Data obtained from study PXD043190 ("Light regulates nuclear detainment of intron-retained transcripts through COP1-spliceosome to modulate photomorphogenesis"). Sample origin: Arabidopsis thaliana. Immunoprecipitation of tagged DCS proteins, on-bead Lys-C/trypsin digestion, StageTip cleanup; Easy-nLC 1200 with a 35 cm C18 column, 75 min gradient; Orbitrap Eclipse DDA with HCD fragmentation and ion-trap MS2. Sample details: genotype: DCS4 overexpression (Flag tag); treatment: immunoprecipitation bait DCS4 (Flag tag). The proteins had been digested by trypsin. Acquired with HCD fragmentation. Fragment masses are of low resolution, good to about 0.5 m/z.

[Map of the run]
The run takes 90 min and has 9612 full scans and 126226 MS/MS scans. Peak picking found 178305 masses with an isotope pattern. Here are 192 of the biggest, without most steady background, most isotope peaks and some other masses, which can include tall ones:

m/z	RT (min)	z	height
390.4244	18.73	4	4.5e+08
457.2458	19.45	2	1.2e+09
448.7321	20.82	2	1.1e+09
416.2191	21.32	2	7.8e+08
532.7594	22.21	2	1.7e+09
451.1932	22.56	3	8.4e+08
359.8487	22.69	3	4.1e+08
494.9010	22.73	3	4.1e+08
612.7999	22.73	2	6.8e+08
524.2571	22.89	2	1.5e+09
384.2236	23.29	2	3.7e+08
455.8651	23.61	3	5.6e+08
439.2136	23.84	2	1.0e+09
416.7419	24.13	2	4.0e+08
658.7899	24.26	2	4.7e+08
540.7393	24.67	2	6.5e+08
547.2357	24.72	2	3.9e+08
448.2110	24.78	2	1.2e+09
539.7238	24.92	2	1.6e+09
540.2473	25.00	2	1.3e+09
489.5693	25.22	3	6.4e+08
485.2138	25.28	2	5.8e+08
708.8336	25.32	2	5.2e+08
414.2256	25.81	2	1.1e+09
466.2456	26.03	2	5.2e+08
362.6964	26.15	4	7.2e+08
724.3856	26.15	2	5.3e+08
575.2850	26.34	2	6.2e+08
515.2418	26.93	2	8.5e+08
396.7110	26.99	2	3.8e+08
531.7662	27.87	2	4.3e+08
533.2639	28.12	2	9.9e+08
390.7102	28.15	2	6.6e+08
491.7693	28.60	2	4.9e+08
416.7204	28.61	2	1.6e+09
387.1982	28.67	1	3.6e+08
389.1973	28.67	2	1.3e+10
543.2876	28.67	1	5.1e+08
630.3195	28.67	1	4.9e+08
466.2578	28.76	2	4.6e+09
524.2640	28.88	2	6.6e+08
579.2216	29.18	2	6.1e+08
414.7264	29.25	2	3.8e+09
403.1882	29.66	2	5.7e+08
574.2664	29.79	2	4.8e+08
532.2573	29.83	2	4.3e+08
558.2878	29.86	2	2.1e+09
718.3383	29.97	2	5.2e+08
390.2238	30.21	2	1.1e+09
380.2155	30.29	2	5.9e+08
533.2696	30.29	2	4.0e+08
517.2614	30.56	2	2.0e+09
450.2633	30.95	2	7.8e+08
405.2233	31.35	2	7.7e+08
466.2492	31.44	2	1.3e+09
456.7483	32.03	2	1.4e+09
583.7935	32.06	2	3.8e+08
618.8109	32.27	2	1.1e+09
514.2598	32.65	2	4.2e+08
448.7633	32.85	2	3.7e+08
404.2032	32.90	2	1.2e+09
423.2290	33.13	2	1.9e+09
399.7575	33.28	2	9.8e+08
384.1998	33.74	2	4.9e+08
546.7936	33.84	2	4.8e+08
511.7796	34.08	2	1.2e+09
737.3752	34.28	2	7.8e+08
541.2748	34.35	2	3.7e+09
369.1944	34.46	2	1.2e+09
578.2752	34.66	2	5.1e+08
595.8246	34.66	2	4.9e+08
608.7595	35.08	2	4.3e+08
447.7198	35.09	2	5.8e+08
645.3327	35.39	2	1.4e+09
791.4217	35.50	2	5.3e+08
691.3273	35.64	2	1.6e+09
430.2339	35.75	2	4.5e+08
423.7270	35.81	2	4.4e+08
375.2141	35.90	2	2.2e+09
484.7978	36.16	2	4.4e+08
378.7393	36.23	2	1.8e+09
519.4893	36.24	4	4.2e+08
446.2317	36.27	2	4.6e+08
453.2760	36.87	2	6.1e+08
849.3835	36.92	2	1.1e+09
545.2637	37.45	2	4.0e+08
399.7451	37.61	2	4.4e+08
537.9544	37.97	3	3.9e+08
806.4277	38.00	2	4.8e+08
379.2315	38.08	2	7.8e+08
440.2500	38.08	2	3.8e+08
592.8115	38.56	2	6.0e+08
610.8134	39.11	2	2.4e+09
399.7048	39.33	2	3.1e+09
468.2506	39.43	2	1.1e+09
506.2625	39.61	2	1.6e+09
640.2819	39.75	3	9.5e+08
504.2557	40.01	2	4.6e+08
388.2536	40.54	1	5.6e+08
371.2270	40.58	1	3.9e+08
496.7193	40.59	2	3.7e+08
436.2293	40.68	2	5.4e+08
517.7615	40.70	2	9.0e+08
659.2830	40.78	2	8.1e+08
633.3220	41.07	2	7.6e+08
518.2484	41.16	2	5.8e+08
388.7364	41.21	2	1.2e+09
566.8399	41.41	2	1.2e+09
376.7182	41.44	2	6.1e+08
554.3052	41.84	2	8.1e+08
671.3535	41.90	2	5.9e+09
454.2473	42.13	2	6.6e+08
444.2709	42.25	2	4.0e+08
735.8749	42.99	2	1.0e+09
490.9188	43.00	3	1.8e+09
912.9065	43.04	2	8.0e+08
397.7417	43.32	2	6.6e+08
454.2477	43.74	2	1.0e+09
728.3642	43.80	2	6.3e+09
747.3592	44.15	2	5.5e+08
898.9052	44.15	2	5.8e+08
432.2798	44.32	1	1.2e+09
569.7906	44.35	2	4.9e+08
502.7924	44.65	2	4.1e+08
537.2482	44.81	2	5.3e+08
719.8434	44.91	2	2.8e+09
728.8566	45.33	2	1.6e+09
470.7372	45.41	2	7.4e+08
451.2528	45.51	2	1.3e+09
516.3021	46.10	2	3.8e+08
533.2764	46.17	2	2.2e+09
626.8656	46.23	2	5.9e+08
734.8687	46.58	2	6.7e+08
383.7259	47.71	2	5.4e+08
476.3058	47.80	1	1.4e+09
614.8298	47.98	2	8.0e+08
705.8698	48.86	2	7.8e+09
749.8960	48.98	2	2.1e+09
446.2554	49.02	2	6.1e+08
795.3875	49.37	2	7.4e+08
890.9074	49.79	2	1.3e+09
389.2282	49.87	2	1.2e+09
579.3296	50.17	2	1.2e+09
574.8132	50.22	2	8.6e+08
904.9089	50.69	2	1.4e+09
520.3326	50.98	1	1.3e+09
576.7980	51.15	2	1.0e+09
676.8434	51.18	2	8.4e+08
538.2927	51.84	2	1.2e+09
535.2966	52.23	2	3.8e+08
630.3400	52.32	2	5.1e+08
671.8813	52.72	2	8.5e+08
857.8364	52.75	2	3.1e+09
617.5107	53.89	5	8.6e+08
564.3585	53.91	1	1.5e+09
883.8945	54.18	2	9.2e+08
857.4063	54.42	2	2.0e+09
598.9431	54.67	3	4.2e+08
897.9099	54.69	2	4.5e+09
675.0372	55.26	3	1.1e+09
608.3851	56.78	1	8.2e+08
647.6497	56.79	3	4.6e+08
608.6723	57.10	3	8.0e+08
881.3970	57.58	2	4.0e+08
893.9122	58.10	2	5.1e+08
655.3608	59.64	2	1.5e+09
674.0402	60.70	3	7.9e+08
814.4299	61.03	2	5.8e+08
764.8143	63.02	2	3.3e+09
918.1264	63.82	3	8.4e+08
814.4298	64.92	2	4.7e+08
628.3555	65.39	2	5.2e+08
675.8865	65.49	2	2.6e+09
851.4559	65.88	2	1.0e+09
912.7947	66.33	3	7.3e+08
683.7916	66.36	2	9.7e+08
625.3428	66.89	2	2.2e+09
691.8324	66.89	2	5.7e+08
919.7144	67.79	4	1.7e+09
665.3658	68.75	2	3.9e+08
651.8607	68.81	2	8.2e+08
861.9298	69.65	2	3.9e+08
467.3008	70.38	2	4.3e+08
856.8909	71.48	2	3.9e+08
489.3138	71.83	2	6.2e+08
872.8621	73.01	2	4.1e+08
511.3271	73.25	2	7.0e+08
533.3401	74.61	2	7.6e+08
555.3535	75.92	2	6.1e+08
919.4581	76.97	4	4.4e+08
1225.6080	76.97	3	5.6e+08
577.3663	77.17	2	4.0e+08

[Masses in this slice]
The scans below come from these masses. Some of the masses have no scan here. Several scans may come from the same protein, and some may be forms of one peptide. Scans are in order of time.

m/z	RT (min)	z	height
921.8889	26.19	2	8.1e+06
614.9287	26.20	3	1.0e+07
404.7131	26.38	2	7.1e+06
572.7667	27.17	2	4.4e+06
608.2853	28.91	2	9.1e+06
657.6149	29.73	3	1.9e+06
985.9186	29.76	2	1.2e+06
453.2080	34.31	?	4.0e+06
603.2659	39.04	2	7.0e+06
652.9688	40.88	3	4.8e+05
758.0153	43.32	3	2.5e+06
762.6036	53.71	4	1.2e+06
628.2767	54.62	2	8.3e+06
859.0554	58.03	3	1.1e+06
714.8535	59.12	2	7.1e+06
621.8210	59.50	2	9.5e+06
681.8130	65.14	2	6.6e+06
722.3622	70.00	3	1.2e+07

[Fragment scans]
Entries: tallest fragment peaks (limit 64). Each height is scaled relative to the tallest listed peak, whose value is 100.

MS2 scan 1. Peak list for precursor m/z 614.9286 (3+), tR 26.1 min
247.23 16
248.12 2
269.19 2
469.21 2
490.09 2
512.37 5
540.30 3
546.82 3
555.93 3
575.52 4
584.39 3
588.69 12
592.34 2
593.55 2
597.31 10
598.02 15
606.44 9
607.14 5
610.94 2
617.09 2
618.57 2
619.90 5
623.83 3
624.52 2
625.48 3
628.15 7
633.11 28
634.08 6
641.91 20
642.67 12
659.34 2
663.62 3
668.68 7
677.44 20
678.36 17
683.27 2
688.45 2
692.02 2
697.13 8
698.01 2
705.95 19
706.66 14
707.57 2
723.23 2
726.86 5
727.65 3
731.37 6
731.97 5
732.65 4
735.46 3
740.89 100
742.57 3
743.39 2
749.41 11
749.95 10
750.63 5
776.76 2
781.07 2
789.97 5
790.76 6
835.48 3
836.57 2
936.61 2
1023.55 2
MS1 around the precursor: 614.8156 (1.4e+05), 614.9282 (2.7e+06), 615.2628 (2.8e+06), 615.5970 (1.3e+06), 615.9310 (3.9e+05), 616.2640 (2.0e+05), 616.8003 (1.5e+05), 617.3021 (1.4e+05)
Interpretation: DDDGHGTHTSSTAAGSVVE
ID confidence: 0.99
From: Subtilisin-like protease SBT1.7 (SBT1.7, O65351)
Labelled peaks:
y2: 247.23
b5: 540.30
b11++: 555.93
b6 or b12-H2O++: 597.31
b12++: 606.44
y13++: 623.83
b13++: 641.91
b14++: 677.44
b15++: 705.95
b16++ or y16++: 749.41
b8: 835.48
b8 iso1: 836.57

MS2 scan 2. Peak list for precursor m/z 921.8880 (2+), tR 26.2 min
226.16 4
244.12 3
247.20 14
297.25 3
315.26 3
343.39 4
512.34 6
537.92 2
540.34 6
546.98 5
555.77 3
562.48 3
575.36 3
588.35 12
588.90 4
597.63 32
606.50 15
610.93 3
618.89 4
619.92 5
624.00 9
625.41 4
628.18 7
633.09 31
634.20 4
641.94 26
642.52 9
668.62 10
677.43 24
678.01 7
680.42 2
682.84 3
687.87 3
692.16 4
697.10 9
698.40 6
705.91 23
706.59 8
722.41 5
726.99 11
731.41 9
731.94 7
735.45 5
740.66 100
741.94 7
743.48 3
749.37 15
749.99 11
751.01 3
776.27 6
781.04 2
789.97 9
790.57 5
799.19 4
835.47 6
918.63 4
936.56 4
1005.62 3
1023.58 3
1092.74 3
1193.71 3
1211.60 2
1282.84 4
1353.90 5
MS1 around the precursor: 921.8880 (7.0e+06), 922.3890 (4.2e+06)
The same neutral mass as scan 1, at another charge and at about the same time. Shared peaks include scan 1's b5, b8, b12++, b13++, b14++, b15++, y2 and y13++.
Interpretation: DDDGHGTHTSSTAAGSVVE
ID confidence: 0.99
From: Subtilisin-like protease SBT1.7 (SBT1.7, O65351)
Labelled peaks:
y2: 247.20
b5: 540.34
b6 or b12-H2O++: 597.63
b12++: 606.50
y13++: 624.00
b13-H2O++: 633.09
b13++: 641.94
b14-H2O++: 668.62
b14++: 677.43
b7-H2O: 680.42
b15-H2O++: 697.10
b7: 698.40
b15++: 705.91
y16-H2O++ or b16-H2O++: 740.66
y16++ or b16++: 749.37
b17-H2O++: 789.97
b8: 835.47
b9: 936.56
b10-H2O: 1005.62
b10: 1023.58
b12-H2O: 1193.71
b12: 1211.60

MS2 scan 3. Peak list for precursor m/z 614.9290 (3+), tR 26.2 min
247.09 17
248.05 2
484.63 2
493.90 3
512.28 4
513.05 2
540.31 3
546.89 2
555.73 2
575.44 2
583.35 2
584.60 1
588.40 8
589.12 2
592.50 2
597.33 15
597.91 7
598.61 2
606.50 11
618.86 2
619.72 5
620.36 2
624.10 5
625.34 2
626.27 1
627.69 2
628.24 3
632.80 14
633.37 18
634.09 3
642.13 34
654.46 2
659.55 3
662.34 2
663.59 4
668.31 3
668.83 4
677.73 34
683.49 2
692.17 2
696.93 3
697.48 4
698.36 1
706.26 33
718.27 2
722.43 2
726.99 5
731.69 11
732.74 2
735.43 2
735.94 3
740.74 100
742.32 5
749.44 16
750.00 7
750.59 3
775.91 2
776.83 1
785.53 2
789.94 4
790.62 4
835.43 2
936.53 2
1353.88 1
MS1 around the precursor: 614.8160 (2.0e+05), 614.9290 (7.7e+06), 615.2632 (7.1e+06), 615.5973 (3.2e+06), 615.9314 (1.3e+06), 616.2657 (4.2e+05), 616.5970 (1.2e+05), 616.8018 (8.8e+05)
Same precursor as scan 1 and at about the same time. The peaks in common include scan 1's b8, b11++, b12++, b13++, b14++, b15++, y2 and y13++.
Interpretation: DDDGHGTHTSSTAAGSVVE
ID confidence: 0.99
From: Subtilisin-like protease SBT1.7 (SBT1.7, O65351)
Labelled peaks:
y2: 247.09
b5: 540.31
b11-H2O++: 546.89
b11++: 555.73
b6: 597.33
b12++: 606.50
y13++: 624.10
b13-H2O++: 632.80
b13++: 642.13
b14++: 677.73
b15-H2O++: 696.93
b15++: 706.26
b16-H2O++ or y16-H2O++: 740.74
b16++ or y16++: 749.44
b17-H2O++: 789.94
b8: 835.43
b9: 936.53

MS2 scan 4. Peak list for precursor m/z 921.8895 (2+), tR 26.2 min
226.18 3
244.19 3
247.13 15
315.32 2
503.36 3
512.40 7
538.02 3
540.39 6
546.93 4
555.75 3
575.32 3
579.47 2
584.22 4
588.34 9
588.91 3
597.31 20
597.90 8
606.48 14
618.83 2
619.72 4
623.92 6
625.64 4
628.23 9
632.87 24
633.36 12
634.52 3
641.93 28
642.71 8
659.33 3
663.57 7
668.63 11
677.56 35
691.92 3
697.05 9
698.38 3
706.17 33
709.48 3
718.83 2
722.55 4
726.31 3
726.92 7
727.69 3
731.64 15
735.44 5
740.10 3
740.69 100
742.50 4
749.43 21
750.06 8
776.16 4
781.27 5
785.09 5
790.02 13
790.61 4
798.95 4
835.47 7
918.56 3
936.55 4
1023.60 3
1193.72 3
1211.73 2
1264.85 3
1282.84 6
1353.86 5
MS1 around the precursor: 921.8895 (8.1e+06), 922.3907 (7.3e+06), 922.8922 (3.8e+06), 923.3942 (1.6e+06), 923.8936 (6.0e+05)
Same neutral mass as scan 1, in a different charge state and at about the same time. Recurring here: scan 1's b5, b8, b12++, b13++, b14++, b15++, y2 and y13++.
Interpretation: DDDGHGTHTSSTAAGSVVE
ID confidence: 0.99
From: Subtilisin-like protease SBT1.7 (SBT1.7, O65351)
Labelled peaks:
y2: 247.13
b5: 540.39
b6-H2O: 579.47
b6: 597.31
b12++: 606.48
y13++: 623.92
b13++: 641.93
b14-H2O++: 668.63
b14++: 677.56
b15-H2O++: 697.05
b7: 698.38
b15++: 706.17
y16-H2O++ or b16-H2O++: 740.69
y16++ or b16++: 749.43
b17-H2O++: 790.02
b8: 835.47
b9-H2O: 918.56
b9: 936.55
b10: 1023.60
b12: 1211.73

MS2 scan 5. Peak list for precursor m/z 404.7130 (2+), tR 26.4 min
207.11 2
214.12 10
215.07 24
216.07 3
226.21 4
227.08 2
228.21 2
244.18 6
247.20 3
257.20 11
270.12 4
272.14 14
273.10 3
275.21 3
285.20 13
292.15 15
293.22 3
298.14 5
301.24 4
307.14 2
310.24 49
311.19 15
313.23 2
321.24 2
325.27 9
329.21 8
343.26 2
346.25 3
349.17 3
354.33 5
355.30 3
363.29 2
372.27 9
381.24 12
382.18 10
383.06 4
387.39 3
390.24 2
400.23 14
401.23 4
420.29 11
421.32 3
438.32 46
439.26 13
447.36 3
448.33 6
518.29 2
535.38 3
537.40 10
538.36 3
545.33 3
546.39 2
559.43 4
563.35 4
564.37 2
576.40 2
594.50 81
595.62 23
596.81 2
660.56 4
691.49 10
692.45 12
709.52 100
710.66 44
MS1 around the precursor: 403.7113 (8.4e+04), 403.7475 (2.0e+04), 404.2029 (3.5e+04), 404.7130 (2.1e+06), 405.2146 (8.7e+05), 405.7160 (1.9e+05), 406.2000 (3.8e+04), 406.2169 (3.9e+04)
Interpretation: VDGVGAYK
ID confidence: 0.99
From: Subtilisin-like protease SBT1.7 (SBT1.7, O65351)
Labelled peaks:
b2: 215.07
a3: 244.18
b3: 272.14
y2-H2O: 292.15
y2: 310.24
a4: 343.26
y3-H2O: 363.29
y3: 381.24
a5: 400.23
y4-H2O: 420.29
y4: 438.32
y4 iso1: 439.26
y5: 537.40
y5 iso1: 538.36
y6-H2O: 576.40
y6: 594.50
y6 iso1: 595.62
y7: 709.52
y7 iso1: 710.66

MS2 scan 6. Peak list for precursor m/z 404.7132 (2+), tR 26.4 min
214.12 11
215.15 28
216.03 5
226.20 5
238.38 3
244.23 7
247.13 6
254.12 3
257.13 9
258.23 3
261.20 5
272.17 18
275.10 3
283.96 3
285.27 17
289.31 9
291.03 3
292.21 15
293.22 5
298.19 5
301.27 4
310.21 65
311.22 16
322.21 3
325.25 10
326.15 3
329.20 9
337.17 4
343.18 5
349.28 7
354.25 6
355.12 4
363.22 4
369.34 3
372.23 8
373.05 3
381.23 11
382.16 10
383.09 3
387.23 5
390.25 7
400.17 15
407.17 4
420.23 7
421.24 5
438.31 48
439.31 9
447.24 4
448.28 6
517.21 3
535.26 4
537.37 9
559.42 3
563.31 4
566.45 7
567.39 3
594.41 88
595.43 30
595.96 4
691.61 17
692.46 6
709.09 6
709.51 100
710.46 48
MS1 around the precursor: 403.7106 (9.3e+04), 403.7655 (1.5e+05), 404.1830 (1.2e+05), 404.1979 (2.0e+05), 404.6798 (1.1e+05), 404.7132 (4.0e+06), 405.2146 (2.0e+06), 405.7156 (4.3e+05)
Same precursor as scan 5 and at about the same time. Shared peaks include that scan's b2, b3, y2, y3, y4, y5, y6 and y7.
Interpretation: VDGVGAYK
ID confidence: 0.99
From: Subtilisin-like protease SBT1.7 (SBT1.7, O65351)
Labelled peaks:
b2: 215.15
a3: 244.23
b3-H2O: 254.12
b3: 272.17
y2-H2O: 292.21
y2: 310.21
y3-H2O: 363.22
y3: 381.23
y4: 438.31
y4 iso1: 439.31
y5: 537.37
y6: 594.41
y6 iso1: 595.43
y7: 709.51
y7 iso1: 710.46

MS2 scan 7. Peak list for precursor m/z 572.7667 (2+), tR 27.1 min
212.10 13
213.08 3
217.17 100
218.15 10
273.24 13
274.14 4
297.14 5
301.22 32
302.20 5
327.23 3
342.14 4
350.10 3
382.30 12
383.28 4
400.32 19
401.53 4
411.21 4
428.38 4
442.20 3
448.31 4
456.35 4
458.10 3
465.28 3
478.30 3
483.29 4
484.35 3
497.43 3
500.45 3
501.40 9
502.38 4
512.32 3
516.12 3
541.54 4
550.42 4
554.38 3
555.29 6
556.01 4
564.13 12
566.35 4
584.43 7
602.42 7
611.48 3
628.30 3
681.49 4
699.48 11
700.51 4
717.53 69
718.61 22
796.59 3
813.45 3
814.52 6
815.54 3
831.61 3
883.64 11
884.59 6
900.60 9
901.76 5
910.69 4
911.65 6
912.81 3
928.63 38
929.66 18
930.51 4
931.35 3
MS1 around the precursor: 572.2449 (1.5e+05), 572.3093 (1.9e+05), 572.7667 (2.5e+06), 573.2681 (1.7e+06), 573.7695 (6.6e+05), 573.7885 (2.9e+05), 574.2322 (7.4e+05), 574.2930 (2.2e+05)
Interpretation: HYVTTDPNPT
ID confidence: 0.99
From: Subtilisin-like protease SBT1.7 (SBT1.7, O65351)
Labelled peaks:
y2: 217.17
a2: 273.24
b2: 301.22
b3-H2O: 382.30
b3-H2O iso1: 383.28
b3: 400.32
y4: 428.38
b4-H2O: 483.29
b4: 501.40
b4 iso1: 502.38
precursor-H2O++: 564.13
b5-H2O: 584.43
b5: 602.42
b6-H2O: 699.48
b6-H2O iso1: 700.51
b6: 717.53
b6 iso1: 718.61
b7: 814.52
b7 iso1: 815.54
a8: 900.60
b8: 928.63
b8 iso1: 929.66

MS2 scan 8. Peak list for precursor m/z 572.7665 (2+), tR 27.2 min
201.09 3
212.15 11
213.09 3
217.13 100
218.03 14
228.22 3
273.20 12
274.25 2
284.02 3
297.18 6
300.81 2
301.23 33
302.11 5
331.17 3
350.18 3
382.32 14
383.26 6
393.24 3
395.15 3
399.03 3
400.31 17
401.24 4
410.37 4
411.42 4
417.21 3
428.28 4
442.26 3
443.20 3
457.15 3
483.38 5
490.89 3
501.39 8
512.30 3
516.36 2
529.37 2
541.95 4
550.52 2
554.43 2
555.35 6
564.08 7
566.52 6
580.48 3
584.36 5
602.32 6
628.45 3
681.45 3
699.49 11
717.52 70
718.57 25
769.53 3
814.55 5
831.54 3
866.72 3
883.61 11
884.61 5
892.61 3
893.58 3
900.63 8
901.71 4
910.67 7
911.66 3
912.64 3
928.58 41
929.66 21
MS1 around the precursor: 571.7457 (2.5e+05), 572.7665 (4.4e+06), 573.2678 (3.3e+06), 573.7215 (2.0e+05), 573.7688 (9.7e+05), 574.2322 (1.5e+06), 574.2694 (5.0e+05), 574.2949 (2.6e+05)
The same precursor as scan 7 and at about the same time. Recurring here: that scan's b3, b4, b5, b6, b7, b8, y2 and y4.
Interpretation: HYVTTDPNPT
ID confidence: 0.99
From: Subtilisin-like protease SBT1.7 (SBT1.7, O65351)
Labelled peaks:
y2: 217.13
a2: 273.20
b2: 301.23
y3: 331.17
b3-H2O: 382.32
b3: 400.31
b3 iso1: 401.24
y4-H2O: 410.37
y4: 428.28
b4-H2O: 483.38
b4: 501.39
b5-H2O: 584.36
b5: 602.32
b6-H2O: 699.49
b6: 717.52
b6 iso1: 718.57
b7: 814.55
b8-H2O: 910.67
b8-H2O iso1: 911.66
b8: 928.58
b8 iso1: 929.66

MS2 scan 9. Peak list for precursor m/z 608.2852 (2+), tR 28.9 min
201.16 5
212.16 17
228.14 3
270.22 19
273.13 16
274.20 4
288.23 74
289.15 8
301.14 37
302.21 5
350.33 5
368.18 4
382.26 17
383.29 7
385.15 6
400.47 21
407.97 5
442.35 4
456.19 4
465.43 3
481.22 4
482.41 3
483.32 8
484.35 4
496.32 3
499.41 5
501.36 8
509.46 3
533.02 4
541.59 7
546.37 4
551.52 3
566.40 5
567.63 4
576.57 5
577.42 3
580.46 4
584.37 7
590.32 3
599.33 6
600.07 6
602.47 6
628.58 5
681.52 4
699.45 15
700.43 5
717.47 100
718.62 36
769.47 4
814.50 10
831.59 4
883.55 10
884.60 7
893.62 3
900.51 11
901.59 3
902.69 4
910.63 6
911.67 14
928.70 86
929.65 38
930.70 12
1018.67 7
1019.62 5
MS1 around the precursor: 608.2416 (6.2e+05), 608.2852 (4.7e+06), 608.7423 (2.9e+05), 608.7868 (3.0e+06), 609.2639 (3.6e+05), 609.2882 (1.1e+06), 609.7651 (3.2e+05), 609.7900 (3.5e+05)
Against scan 7, this peptide measures about 71.04 Da heavier. Shared peaks include that scan's b2, b3, b4, b5, b6, b7 and b8. Shifted by that mass: that scan's y2 to 288.23 (y3 here), y4 to 499.41 (y5 here).
Interpretation: HYVTTDPNPTA
ID confidence: 0.99
From: Subtilisin-like protease SBT1.7 (SBT1.7, O65351)
Labelled peaks:
y3-H2O: 270.22
a2: 273.13
y3: 288.23
b2: 301.14
b3-H2O: 382.26
b3: 400.47
b4-H2O: 483.32
y5: 499.41
b4: 501.36
b5-H2O: 584.37
b5: 602.47
b6-H2O: 699.45
b6-H2O iso1: 700.43
b6: 717.47
b6 iso1: 718.62
b7: 814.50
a8: 900.51
b8: 928.70
b8 iso1: 929.65

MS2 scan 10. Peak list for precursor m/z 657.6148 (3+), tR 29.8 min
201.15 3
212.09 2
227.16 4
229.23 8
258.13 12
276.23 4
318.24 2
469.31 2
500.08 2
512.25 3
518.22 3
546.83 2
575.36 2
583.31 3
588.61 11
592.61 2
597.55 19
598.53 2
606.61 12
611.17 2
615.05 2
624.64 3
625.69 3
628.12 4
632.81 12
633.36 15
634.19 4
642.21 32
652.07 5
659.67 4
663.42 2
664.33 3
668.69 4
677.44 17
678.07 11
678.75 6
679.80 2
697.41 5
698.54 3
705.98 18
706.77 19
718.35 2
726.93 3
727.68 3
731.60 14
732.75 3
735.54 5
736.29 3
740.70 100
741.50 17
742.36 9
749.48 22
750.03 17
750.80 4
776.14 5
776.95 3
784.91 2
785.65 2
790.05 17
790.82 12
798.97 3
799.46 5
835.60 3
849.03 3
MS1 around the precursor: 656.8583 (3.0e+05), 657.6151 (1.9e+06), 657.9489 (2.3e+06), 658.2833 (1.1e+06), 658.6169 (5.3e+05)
Against scan 3, the neutral mass is about 128.06 Da heavier. Recurring here: scan 3's b12++, b13++, b14++ and b15++.
Interpretation: DDDGHGTHTSSTAAGSVVEGA
ID confidence: 0.99
From: Subtilisin-like protease SBT1.7 (SBT1.7, O65351)
Labelled peaks:
y3-H2O: 258.13
y3: 276.23
b12++: 606.61
b13-H2O++: 632.81
b13++: 642.21
b14++: 677.44
b15++: 705.98
b16-H2O++: 740.70
b16++: 749.48
y17++: 784.91
b17-H2O++: 790.05
b17++: 798.97

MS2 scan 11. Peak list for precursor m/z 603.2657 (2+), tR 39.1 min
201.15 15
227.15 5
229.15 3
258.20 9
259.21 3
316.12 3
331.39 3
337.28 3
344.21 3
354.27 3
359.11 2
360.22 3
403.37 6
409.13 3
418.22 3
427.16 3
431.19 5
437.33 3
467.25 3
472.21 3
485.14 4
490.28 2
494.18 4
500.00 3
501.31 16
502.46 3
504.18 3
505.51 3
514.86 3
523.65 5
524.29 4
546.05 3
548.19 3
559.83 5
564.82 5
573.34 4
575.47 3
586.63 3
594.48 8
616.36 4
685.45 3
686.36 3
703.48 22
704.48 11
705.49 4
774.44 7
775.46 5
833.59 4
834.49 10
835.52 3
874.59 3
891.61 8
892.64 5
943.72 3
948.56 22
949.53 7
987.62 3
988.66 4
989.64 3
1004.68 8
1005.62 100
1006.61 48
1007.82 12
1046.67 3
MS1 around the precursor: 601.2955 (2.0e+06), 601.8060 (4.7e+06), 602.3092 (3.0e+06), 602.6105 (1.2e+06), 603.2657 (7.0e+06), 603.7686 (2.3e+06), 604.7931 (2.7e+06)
Interpretation: SLGGGMSDYYR
ID confidence: 0.99
From: Subtilisin-like protease SBT1.7 (SBT1.7, O65351)
Labelled peaks:
b2: 201.15
b3: 258.20
b5-H2O: 354.27
y3: 501.31
y3 iso1: 502.46
y4: 616.36
y5-H2O: 685.45
y5-NH3: 686.36
y5: 703.48
y5 iso1: 704.48
y6: 834.49
y6 iso1: 835.52
y7: 891.61
y7 iso1: 892.64
y8: 948.56
y8 iso1: 949.53
y9-H2O: 987.62
y9: 1005.62
y9 iso1: 1006.61

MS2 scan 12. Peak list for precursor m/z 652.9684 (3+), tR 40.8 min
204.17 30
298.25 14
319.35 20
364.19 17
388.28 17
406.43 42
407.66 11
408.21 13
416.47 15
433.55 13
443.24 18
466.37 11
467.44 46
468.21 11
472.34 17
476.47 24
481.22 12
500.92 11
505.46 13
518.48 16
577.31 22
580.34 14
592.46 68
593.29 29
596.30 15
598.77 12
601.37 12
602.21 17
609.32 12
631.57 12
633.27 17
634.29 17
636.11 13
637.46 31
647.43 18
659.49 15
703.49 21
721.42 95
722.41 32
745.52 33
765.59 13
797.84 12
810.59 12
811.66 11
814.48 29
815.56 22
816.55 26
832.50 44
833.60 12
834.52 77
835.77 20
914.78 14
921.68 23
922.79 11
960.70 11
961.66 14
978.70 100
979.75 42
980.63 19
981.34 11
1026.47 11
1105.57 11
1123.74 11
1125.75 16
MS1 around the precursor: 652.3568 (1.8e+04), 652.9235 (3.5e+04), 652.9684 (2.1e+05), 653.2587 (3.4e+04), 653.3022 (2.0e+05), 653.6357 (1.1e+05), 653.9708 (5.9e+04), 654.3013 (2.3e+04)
Interpretation: SSKPSGSNSFGSIEWSDGK
ID confidence: 0.99
From: Subtilisin-like protease SBT1.7 (SBT1.7, O65351)
Labelled peaks:
y2: 204.17
y3: 319.35
y4-H2O: 388.28
y4: 406.43
y5: 592.46
y5 iso1: 593.29
b7: 631.57
precursor-H2O+++: 647.43
y6-H2O: 703.49
y6: 721.42
y6 iso1: 722.41
b8: 745.52
y7-H2O: 816.55
b9: 832.50
b9 iso1: 833.60
y7: 834.52
y8: 921.68
y8 iso1: 922.79
b10-H2O or y9-NH3: 961.66
y9: 978.70
y9 iso1: 979.75
b12: 1123.74
y10: 1125.75

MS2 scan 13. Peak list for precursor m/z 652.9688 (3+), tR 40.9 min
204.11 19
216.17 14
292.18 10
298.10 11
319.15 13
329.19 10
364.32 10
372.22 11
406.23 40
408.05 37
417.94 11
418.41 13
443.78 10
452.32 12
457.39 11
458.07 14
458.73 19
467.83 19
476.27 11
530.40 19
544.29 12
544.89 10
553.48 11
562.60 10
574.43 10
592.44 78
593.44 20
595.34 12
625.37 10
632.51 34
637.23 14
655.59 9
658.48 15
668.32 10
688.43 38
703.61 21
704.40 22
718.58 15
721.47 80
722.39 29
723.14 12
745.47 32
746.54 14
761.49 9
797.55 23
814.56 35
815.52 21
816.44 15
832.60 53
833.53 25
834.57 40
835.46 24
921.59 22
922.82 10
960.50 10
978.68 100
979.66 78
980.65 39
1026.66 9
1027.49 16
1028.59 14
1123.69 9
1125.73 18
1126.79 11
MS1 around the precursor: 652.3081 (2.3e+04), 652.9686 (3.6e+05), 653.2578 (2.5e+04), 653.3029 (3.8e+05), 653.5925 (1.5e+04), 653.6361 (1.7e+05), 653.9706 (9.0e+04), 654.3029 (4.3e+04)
Same precursor as scan 12 and at about the same time. Shared peaks include that scan's b12, y4, y5, y6, y7, y8, y9 and y10.
Interpretation: SSKPSGSNSFGSIEWSDGK
ID confidence: 0.99
From: Subtilisin-like protease SBT1.7 (SBT1.7, O65351)
Labelled peaks:
y4: 406.23
b9-H2O++: 408.05
y7++: 417.94
b12-H2O++: 553.48
b12++: 562.60
y5-H2O: 574.43
y5: 592.44
y5 iso1: 593.44
y6-NH3: 704.40
y6: 721.47
y6 iso1: 722.39
b8: 745.47
b8 iso1: 746.54
b9-H2O: 814.56
b9-H2O iso1: 815.52
b9: 832.60
b9 iso1: 833.53
y7: 834.57
y7 iso1: 835.46
y8: 921.59
y9: 978.68
y9 iso1: 979.66
b12: 1123.69
y10: 1125.73
y10 iso1: 1126.79

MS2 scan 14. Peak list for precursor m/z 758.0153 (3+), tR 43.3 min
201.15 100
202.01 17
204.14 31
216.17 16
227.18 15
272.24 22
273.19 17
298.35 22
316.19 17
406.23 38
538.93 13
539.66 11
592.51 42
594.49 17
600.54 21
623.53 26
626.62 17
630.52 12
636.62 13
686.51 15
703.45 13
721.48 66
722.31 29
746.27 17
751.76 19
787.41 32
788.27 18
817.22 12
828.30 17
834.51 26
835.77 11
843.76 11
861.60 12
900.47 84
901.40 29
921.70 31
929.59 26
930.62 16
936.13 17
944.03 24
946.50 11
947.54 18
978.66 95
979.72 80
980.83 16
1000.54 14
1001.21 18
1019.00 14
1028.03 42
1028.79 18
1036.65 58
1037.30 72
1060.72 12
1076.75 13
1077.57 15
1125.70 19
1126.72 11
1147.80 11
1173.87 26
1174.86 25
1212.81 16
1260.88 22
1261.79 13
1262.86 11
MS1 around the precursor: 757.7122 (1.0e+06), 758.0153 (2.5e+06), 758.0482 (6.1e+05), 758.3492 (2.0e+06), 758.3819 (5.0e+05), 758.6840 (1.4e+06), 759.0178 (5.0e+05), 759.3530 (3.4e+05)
Relative to scan 13, the neutral mass is about 315.14 Da heavier. The peaks in common include that scan's y4, y5, y6, y7, y8, y9 and y10. Shifted by that mass: that scan's b8 to 1060.72 (b11 here), b9 to 1147.80 (b12 here).
Interpretation: TVDSSKPSGSNSFGSIEWSDGK
ID confidence: 0.99
From: Subtilisin-like protease SBT1.7 (SBT1.7, O65351)
Labelled peaks:
b2: 201.15
y2: 204.14
b3-H2O: 298.35
b3: 316.19
y4: 406.23
y5: 592.51
y6-H2O: 703.45
y6: 721.48
y6 iso1: 722.31
y16++: 828.30
y7: 834.51
y8: 921.70
b10-NH3: 929.59
b10-NH3 iso1: 930.62
b10: 946.50
y9: 978.66
y20++: 1036.65
b11: 1060.72
y10: 1125.70
y10 iso1: 1126.72
b12: 1147.80
y11: 1212.81

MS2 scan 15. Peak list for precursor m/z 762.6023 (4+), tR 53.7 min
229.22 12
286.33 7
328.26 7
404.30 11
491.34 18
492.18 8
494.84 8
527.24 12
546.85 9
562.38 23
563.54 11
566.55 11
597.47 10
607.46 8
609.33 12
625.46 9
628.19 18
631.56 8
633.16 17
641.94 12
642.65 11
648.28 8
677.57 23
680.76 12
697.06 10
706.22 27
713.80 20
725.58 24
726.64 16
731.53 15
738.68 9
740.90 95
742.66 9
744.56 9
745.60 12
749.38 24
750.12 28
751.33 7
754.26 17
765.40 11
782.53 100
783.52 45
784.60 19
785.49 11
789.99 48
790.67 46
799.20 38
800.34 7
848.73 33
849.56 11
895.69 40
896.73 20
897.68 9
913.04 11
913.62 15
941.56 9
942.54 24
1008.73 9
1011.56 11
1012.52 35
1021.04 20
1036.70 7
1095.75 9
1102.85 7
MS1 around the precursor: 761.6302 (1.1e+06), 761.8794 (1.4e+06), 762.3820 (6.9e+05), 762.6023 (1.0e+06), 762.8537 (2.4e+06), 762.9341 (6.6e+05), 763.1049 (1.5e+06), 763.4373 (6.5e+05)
Relative to scan 10, the neutral mass is about 1076.56 Da heavier. Recurring here: that scan's b13++, b14++, b16++ and b17++.
Interpretation: DDDGHGTHTSSTAAGSVVEGASLLGYASGTAR
ID confidence: 0.99
From: Subtilisin-like protease SBT1.7 (SBT1.7, O65351)
Labelled peaks:
y2-NH3: 229.22
b3-H2O: 328.26
y4: 404.30
y5: 491.34
y6: 562.38
y6 iso1: 563.54
b13++: 641.94
b14++: 677.57
y7: 725.58
b16++: 749.38
y8: 782.53
y8 iso1: 783.52
b17-H2O++: 789.99
b17++: 799.20
b18++: 848.73
y9: 895.69
y9 iso1: 896.73
b19++: 913.04
b20++: 941.56
y10: 1008.73
b22-H2O++: 1011.56
y11: 1095.75

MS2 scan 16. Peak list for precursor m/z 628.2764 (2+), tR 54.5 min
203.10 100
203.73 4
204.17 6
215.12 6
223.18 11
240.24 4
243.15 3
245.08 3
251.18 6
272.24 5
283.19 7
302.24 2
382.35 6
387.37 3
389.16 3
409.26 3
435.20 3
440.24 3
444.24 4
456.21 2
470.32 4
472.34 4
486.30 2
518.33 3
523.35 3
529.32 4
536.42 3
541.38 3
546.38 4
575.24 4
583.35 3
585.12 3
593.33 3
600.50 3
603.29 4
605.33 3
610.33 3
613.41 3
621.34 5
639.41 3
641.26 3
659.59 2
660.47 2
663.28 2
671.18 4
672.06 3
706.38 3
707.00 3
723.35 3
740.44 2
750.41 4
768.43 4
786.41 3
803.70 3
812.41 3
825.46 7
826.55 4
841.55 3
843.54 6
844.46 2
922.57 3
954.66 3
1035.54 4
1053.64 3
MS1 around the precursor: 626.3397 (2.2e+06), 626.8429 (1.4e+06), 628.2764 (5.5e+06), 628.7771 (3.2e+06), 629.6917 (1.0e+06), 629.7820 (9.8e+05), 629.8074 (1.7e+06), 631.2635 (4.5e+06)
Interpretation: SYSDEGFGPIPS
ID confidence: 0.99
From: Subtilisin-like protease SBT1.7 (SBT1.7, O65351)
Labelled peaks:
y2: 203.10
a2: 223.18
b2: 251.18
b4-H2O: 435.20
y5: 470.32
b6-H2O: 621.34
b6: 639.41
b7-H2O: 768.43
b7: 786.41
b10-H2O: 1035.54
b10: 1053.64

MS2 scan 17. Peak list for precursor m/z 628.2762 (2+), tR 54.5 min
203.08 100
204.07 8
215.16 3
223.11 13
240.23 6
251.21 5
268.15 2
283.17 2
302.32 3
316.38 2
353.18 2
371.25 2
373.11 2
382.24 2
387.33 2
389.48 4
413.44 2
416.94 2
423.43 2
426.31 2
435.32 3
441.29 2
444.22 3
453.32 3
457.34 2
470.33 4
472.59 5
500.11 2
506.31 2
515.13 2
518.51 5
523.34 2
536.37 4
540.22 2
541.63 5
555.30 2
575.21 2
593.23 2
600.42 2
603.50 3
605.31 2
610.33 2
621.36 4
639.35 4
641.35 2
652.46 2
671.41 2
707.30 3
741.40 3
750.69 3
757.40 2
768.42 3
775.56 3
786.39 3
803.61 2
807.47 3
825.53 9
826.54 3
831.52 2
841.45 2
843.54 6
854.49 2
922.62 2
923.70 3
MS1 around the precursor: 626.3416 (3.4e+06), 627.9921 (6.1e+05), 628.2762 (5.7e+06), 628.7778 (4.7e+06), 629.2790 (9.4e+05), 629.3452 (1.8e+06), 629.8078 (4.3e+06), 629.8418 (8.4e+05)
Same precursor as scan 16 and at about the same time. The peaks in common include that scan's b2, b6, b7, y2 and y5.
Interpretation: SYSDEGFGPIPS
ID confidence: 0.99
From: Subtilisin-like protease SBT1.7 (SBT1.7, O65351)
Labelled peaks:
y2: 203.08
a2: 223.11
b2: 251.21
y3: 316.38
y4: 413.44
b4-H2O: 435.32
y5: 470.33
b6-H2O: 621.36
b6: 639.35
b7-H2O: 768.42
b7: 786.39
b8-H2O: 825.53
b8-H2O iso1: 826.54
b8: 843.54

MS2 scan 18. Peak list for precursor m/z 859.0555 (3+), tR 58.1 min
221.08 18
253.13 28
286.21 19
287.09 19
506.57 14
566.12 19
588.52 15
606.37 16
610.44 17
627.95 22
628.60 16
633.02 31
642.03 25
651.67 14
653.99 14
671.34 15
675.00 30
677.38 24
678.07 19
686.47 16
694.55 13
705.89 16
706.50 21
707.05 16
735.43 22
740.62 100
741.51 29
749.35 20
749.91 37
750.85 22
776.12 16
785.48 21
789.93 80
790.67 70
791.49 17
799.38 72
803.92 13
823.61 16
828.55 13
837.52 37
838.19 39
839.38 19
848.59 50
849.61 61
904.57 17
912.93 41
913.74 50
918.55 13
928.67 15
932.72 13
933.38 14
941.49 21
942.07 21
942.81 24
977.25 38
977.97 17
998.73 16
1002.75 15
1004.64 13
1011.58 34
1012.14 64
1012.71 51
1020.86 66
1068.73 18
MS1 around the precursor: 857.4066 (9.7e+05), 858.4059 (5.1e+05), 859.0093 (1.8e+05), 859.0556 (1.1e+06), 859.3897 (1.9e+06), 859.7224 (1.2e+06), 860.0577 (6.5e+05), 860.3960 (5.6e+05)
Relative to scan 15, this peptide measures about 472.24 Da lighter. The peaks in common include that scan's b13++, b14++, b16++, b18++, b19++ and b20++. Moved by the same mass: that scan's y7 to 253.13 (y2 here).
Interpretation: DDDGHGTHTSSTAAGSVVEGASLLGYA
ID confidence: 0.90
From: Subtilisin-like protease SBT1.7 (SBT1.7, O65351)
Labelled peaks:
y2: 253.13
b18+++: 566.12
b12++: 606.37
b13-H2O++: 633.02
b13++: 642.03
b14++: 677.38
y7: 694.55
b15++: 705.89
b16++: 749.35
b17-H2O++: 789.93
b18++: 848.59
b19++: 912.93
b20++: 941.49
b21++: 977.25
b22-H2O++: 1011.58
b22++: 1020.86

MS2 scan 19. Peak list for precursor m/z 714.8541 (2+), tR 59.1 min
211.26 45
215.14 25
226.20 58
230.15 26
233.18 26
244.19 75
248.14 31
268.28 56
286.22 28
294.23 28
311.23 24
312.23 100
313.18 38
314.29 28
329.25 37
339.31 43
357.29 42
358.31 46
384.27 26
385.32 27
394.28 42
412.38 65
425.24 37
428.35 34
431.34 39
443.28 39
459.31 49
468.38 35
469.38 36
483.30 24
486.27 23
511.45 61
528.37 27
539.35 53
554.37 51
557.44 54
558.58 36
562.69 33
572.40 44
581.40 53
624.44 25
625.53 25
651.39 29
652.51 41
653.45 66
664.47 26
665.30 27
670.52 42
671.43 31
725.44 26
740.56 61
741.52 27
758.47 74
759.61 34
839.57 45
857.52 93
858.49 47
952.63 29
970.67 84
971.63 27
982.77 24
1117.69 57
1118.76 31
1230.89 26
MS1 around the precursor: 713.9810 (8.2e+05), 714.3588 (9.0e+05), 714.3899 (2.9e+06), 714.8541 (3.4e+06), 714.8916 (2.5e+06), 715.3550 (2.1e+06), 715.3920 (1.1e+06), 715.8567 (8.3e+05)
Interpretation: TPLFLGLDEHTAD
ID confidence: 0.99
From: Subtilisin-like protease SBT1.7 (SBT1.7, O65351)
Labelled peaks:
b3-H2O: 294.23
b3: 312.23
y4: 443.28
b4: 459.31
y5 or b5: 572.40
y12++: 664.47
y8: 857.52
y8 iso1: 858.49
y9-H2O: 952.63
y9: 970.67
y9 iso1: 971.63
y10: 1117.69
y10 iso1: 1118.76
y11: 1230.89

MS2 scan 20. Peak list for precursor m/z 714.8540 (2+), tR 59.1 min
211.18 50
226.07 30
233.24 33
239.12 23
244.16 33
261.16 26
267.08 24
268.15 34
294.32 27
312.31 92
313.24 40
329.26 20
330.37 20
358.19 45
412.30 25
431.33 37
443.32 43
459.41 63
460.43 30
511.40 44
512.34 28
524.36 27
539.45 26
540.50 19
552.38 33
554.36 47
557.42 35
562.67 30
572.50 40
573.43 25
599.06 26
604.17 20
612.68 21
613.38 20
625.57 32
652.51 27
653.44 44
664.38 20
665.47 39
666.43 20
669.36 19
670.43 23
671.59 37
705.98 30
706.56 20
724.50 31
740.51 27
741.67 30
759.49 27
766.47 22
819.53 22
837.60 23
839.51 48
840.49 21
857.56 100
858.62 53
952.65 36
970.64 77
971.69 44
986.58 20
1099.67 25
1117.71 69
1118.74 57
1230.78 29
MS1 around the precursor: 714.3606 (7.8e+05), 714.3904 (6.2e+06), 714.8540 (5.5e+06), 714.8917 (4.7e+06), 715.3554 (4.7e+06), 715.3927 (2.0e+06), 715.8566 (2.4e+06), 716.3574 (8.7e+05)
Same precursor as scan 19 and at about the same time. Recurring here: that scan's b3, b4, y4, y8, y9, y10, y11 and y12++.
Interpretation: TPLFLGLDEHTAD
ID confidence: 0.99
From: Subtilisin-like protease SBT1.7 (SBT1.7, O65351)
Labelled peaks:
b3-H2O: 294.32
b3: 312.31
y4: 443.32
b4: 459.41
b10++: 562.67
b5: 572.50
y12++: 664.38
y6-H2O: 669.36
precursor-H2O++: 705.98
y8: 857.56
y8 iso1: 858.62
y9: 970.64
y9 iso1: 971.69
b9: 986.58
y10-H2O: 1099.67
y10: 1117.71
y10 iso1: 1118.74
y11: 1230.78

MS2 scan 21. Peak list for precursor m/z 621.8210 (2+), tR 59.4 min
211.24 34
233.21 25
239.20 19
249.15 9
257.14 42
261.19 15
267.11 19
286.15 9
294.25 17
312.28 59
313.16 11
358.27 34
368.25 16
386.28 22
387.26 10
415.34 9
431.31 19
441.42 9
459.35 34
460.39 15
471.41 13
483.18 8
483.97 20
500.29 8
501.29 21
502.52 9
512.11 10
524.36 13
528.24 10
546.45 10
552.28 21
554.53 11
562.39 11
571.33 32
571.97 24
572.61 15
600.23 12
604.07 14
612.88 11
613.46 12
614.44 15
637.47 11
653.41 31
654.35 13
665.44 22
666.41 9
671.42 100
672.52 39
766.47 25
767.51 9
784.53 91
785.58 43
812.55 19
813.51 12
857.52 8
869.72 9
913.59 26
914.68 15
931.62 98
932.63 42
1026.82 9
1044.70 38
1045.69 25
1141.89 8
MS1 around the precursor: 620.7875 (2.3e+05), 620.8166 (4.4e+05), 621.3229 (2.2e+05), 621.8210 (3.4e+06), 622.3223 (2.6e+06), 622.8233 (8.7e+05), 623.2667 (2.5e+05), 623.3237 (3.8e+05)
Compared with scan 20, this peptide measures about 186.07 Da lighter. Recurring here: scan 20's b3 and b4. Shifted by that mass: scan 20's y4 to 257.14 (y2 here), y8 to 671.42 (y6 here), y9 to 784.53 (y7 here), y10 to 931.62 (y8 here), y11 to 1044.70 (y9 here).
Interpretation: TPLFLGLDEHT
ID confidence: 0.99
From: Subtilisin-like protease SBT1.7 (SBT1.7, O65351)
Labelled peaks:
y2-H2O: 239.20
y2: 257.14
b3-H2O: 294.25
b3: 312.28
y3-H2O: 368.25
y3: 386.28
a4: 431.31
b4-H2O: 441.42
b4: 459.35
y4: 501.29
b10++ or y10-H2O++: 562.39
y10++: 571.33
precursor-H2O++: 612.88
y5: 614.44
y6: 671.42
y6 iso1: 672.52
y7-H2O: 766.47
y7-H2O iso1: 767.51
y7: 784.53
y7 iso1: 785.58
b8: 857.52
y8-H2O: 913.59
y8-H2O iso1: 914.68
y8: 931.62
y8 iso1: 932.63
y9: 1044.70
y9 iso1: 1045.69
y10: 1141.89

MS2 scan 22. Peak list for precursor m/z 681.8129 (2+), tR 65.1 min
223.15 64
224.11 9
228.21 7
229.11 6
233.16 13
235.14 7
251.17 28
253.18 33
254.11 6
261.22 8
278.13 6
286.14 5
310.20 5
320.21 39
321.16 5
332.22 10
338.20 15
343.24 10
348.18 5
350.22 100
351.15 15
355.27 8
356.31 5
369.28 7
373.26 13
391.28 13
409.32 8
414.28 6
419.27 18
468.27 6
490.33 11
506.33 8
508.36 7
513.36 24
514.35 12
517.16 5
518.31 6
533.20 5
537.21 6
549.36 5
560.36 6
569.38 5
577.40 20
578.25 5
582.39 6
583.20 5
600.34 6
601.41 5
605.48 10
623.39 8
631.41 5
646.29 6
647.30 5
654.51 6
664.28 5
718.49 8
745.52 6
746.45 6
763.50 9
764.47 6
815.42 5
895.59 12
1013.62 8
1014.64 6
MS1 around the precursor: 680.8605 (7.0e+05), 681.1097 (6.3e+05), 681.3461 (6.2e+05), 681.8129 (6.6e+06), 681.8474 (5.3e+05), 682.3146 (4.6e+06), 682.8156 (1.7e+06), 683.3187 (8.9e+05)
Interpretation: SYSVADLNYPSF
ID confidence: 0.99
From: Subtilisin-like protease SBT1.7 (SBT1.7, O65351)
Labelled peaks:
a2: 223.15
b2-H2O: 233.16
y2-H2O: 235.14
b2: 251.17
y2: 253.18
a3: 310.20
b3-H2O: 320.21
y3-H2O: 332.22
b3: 338.20
y3: 350.22
y3 iso1: 351.15
a4: 409.32
b4-H2O: 419.27
b5-H2O: 490.33
b5: 508.36
y4: 513.36
b6: 623.39
b7-H2O: 718.49
b9: 1013.62
b9 iso1: 1014.64

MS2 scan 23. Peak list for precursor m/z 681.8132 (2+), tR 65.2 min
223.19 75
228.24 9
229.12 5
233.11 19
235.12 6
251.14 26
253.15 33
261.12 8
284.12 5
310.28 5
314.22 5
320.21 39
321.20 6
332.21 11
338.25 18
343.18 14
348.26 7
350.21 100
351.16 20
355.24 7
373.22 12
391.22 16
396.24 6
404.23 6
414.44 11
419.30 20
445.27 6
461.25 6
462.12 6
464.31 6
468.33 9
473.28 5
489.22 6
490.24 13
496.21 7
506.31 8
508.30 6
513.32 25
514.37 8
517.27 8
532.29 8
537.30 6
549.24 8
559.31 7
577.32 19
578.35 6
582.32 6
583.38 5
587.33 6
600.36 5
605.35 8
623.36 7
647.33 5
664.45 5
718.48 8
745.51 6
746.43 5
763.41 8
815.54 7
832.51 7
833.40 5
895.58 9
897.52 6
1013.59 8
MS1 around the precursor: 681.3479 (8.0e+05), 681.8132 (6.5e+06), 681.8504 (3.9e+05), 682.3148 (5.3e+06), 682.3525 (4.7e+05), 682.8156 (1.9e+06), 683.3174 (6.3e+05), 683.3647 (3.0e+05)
The same precursor as scan 22 and at about the same time. The peaks in common include scan 22's b2, b3, b5, b6, b9, y2, y3 and y4.
Interpretation: SYSVADLNYPSF
ID confidence: 0.99
From: Subtilisin-like protease SBT1.7 (SBT1.7, O65351)
Labelled peaks:
a2: 223.19
b2-H2O: 233.11
y2-H2O: 235.12
b2: 251.14
y2: 253.15
a3: 310.28
b3-H2O: 320.21
y3-H2O: 332.21
b3: 338.25
y3: 350.21
y3 iso1: 351.16
b4-H2O: 419.30
b5-H2O: 490.24
b5: 508.30
y4: 513.32
y4 iso1: 514.37
b6-H2O: 605.35
b6: 623.36
b8-H2O: 832.51
b9: 1013.59

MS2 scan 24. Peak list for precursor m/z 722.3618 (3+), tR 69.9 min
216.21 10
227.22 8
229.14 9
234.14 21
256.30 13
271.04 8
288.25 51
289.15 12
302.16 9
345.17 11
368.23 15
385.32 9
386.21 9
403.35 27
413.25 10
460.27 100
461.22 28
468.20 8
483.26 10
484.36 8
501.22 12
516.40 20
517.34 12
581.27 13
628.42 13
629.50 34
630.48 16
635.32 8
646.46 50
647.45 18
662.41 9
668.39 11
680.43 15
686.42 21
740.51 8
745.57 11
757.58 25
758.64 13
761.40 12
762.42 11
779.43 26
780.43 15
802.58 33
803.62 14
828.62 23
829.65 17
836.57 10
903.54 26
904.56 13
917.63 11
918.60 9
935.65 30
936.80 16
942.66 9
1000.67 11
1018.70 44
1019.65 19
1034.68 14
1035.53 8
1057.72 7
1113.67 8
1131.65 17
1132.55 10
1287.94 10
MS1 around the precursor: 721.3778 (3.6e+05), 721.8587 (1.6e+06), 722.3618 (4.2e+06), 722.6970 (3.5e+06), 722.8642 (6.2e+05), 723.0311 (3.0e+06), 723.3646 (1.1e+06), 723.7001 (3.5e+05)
Interpretation: AGSYSDVVVGVLDTGVWPESK
ID confidence: 0.99
From: Subtilisin-like protease SBT1.7 (SBT1.7, O65351)
Labelled peaks:
b3: 216.21
y2: 234.14
y4: 460.27
y4 iso1: 461.22
b10++: 468.20
b6: 581.27
y5-H2O: 628.42
y12-H2O++: 635.32
y5: 646.46
y5 iso1: 647.45
b7-H2O: 662.41
b7: 680.43
y6: 745.57
b8-H2O: 761.40
b8: 779.43
b8 iso1: 780.43
y7: 802.58
y7 iso1: 803.62
y8: 903.54
y8 iso1: 904.56
b10: 935.65
b10 iso1: 936.80
y9-H2O: 1000.67
y9: 1018.70
y9 iso1: 1019.65
b11: 1034.68
b11 iso1: 1035.53
y10-H2O: 1113.67
y10: 1131.65
y10 iso1: 1132.55
y12: 1287.94

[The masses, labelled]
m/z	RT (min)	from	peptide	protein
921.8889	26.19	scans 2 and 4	DDDGHGTHTSSTAAGSVVE	SBT1.7
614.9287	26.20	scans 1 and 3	DDDGHGTHTSSTAAGSVVE	SBT1.7
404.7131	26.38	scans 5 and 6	VDGVGAYK	SBT1.7
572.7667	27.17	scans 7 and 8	HYVTTDPNPT	SBT1.7
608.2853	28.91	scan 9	HYVTTDPNPTA	SBT1.7
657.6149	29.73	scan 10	DDDGHGTHTSSTAAGSVVEGA	SBT1.7
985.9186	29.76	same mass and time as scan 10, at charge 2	DDDGHGTHTSSTAAGSVVEGA	SBT1.7
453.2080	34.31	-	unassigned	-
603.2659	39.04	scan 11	SLGGGMSDYYR	SBT1.7
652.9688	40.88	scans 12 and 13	SSKPSGSNSFGSIEWSDGK	SBT1.7
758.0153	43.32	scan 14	TVDSSKPSGSNSFGSIEWSDGK	SBT1.7
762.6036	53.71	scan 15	DDDGHGTHTSSTAAGSVVEGASLLGYASGTAR	SBT1.7
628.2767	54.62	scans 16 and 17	SYSDEGFGPIPS	SBT1.7
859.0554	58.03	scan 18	DDDGHGTHTSSTAAGSVVEGASLLGYA	SBT1.7
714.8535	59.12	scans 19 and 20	TPLFLGLDEHTAD	SBT1.7
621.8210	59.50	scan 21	TPLFLGLDEHT	SBT1.7
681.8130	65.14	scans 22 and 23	SYSVADLNYPSF	SBT1.7
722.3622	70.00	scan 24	AGSYSDVVVGVLDTGVWPESK	SBT1.7

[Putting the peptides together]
- Scans 1, 2, 3, 4, 5, 6, 7, 8, 9, 10, 11, 12, 13, 14, 15, 16, 17, 18, 19, 20, 21, 22, 23 and 24: 15 peptides of Subtilisin-like protease SBT1.7 (SBT1.7, O65351). These scans cover residues 110-122, 127-159, 208-239, 281-291, 459-469, 652-663, 667-674 and 724-745 of its 757 residues.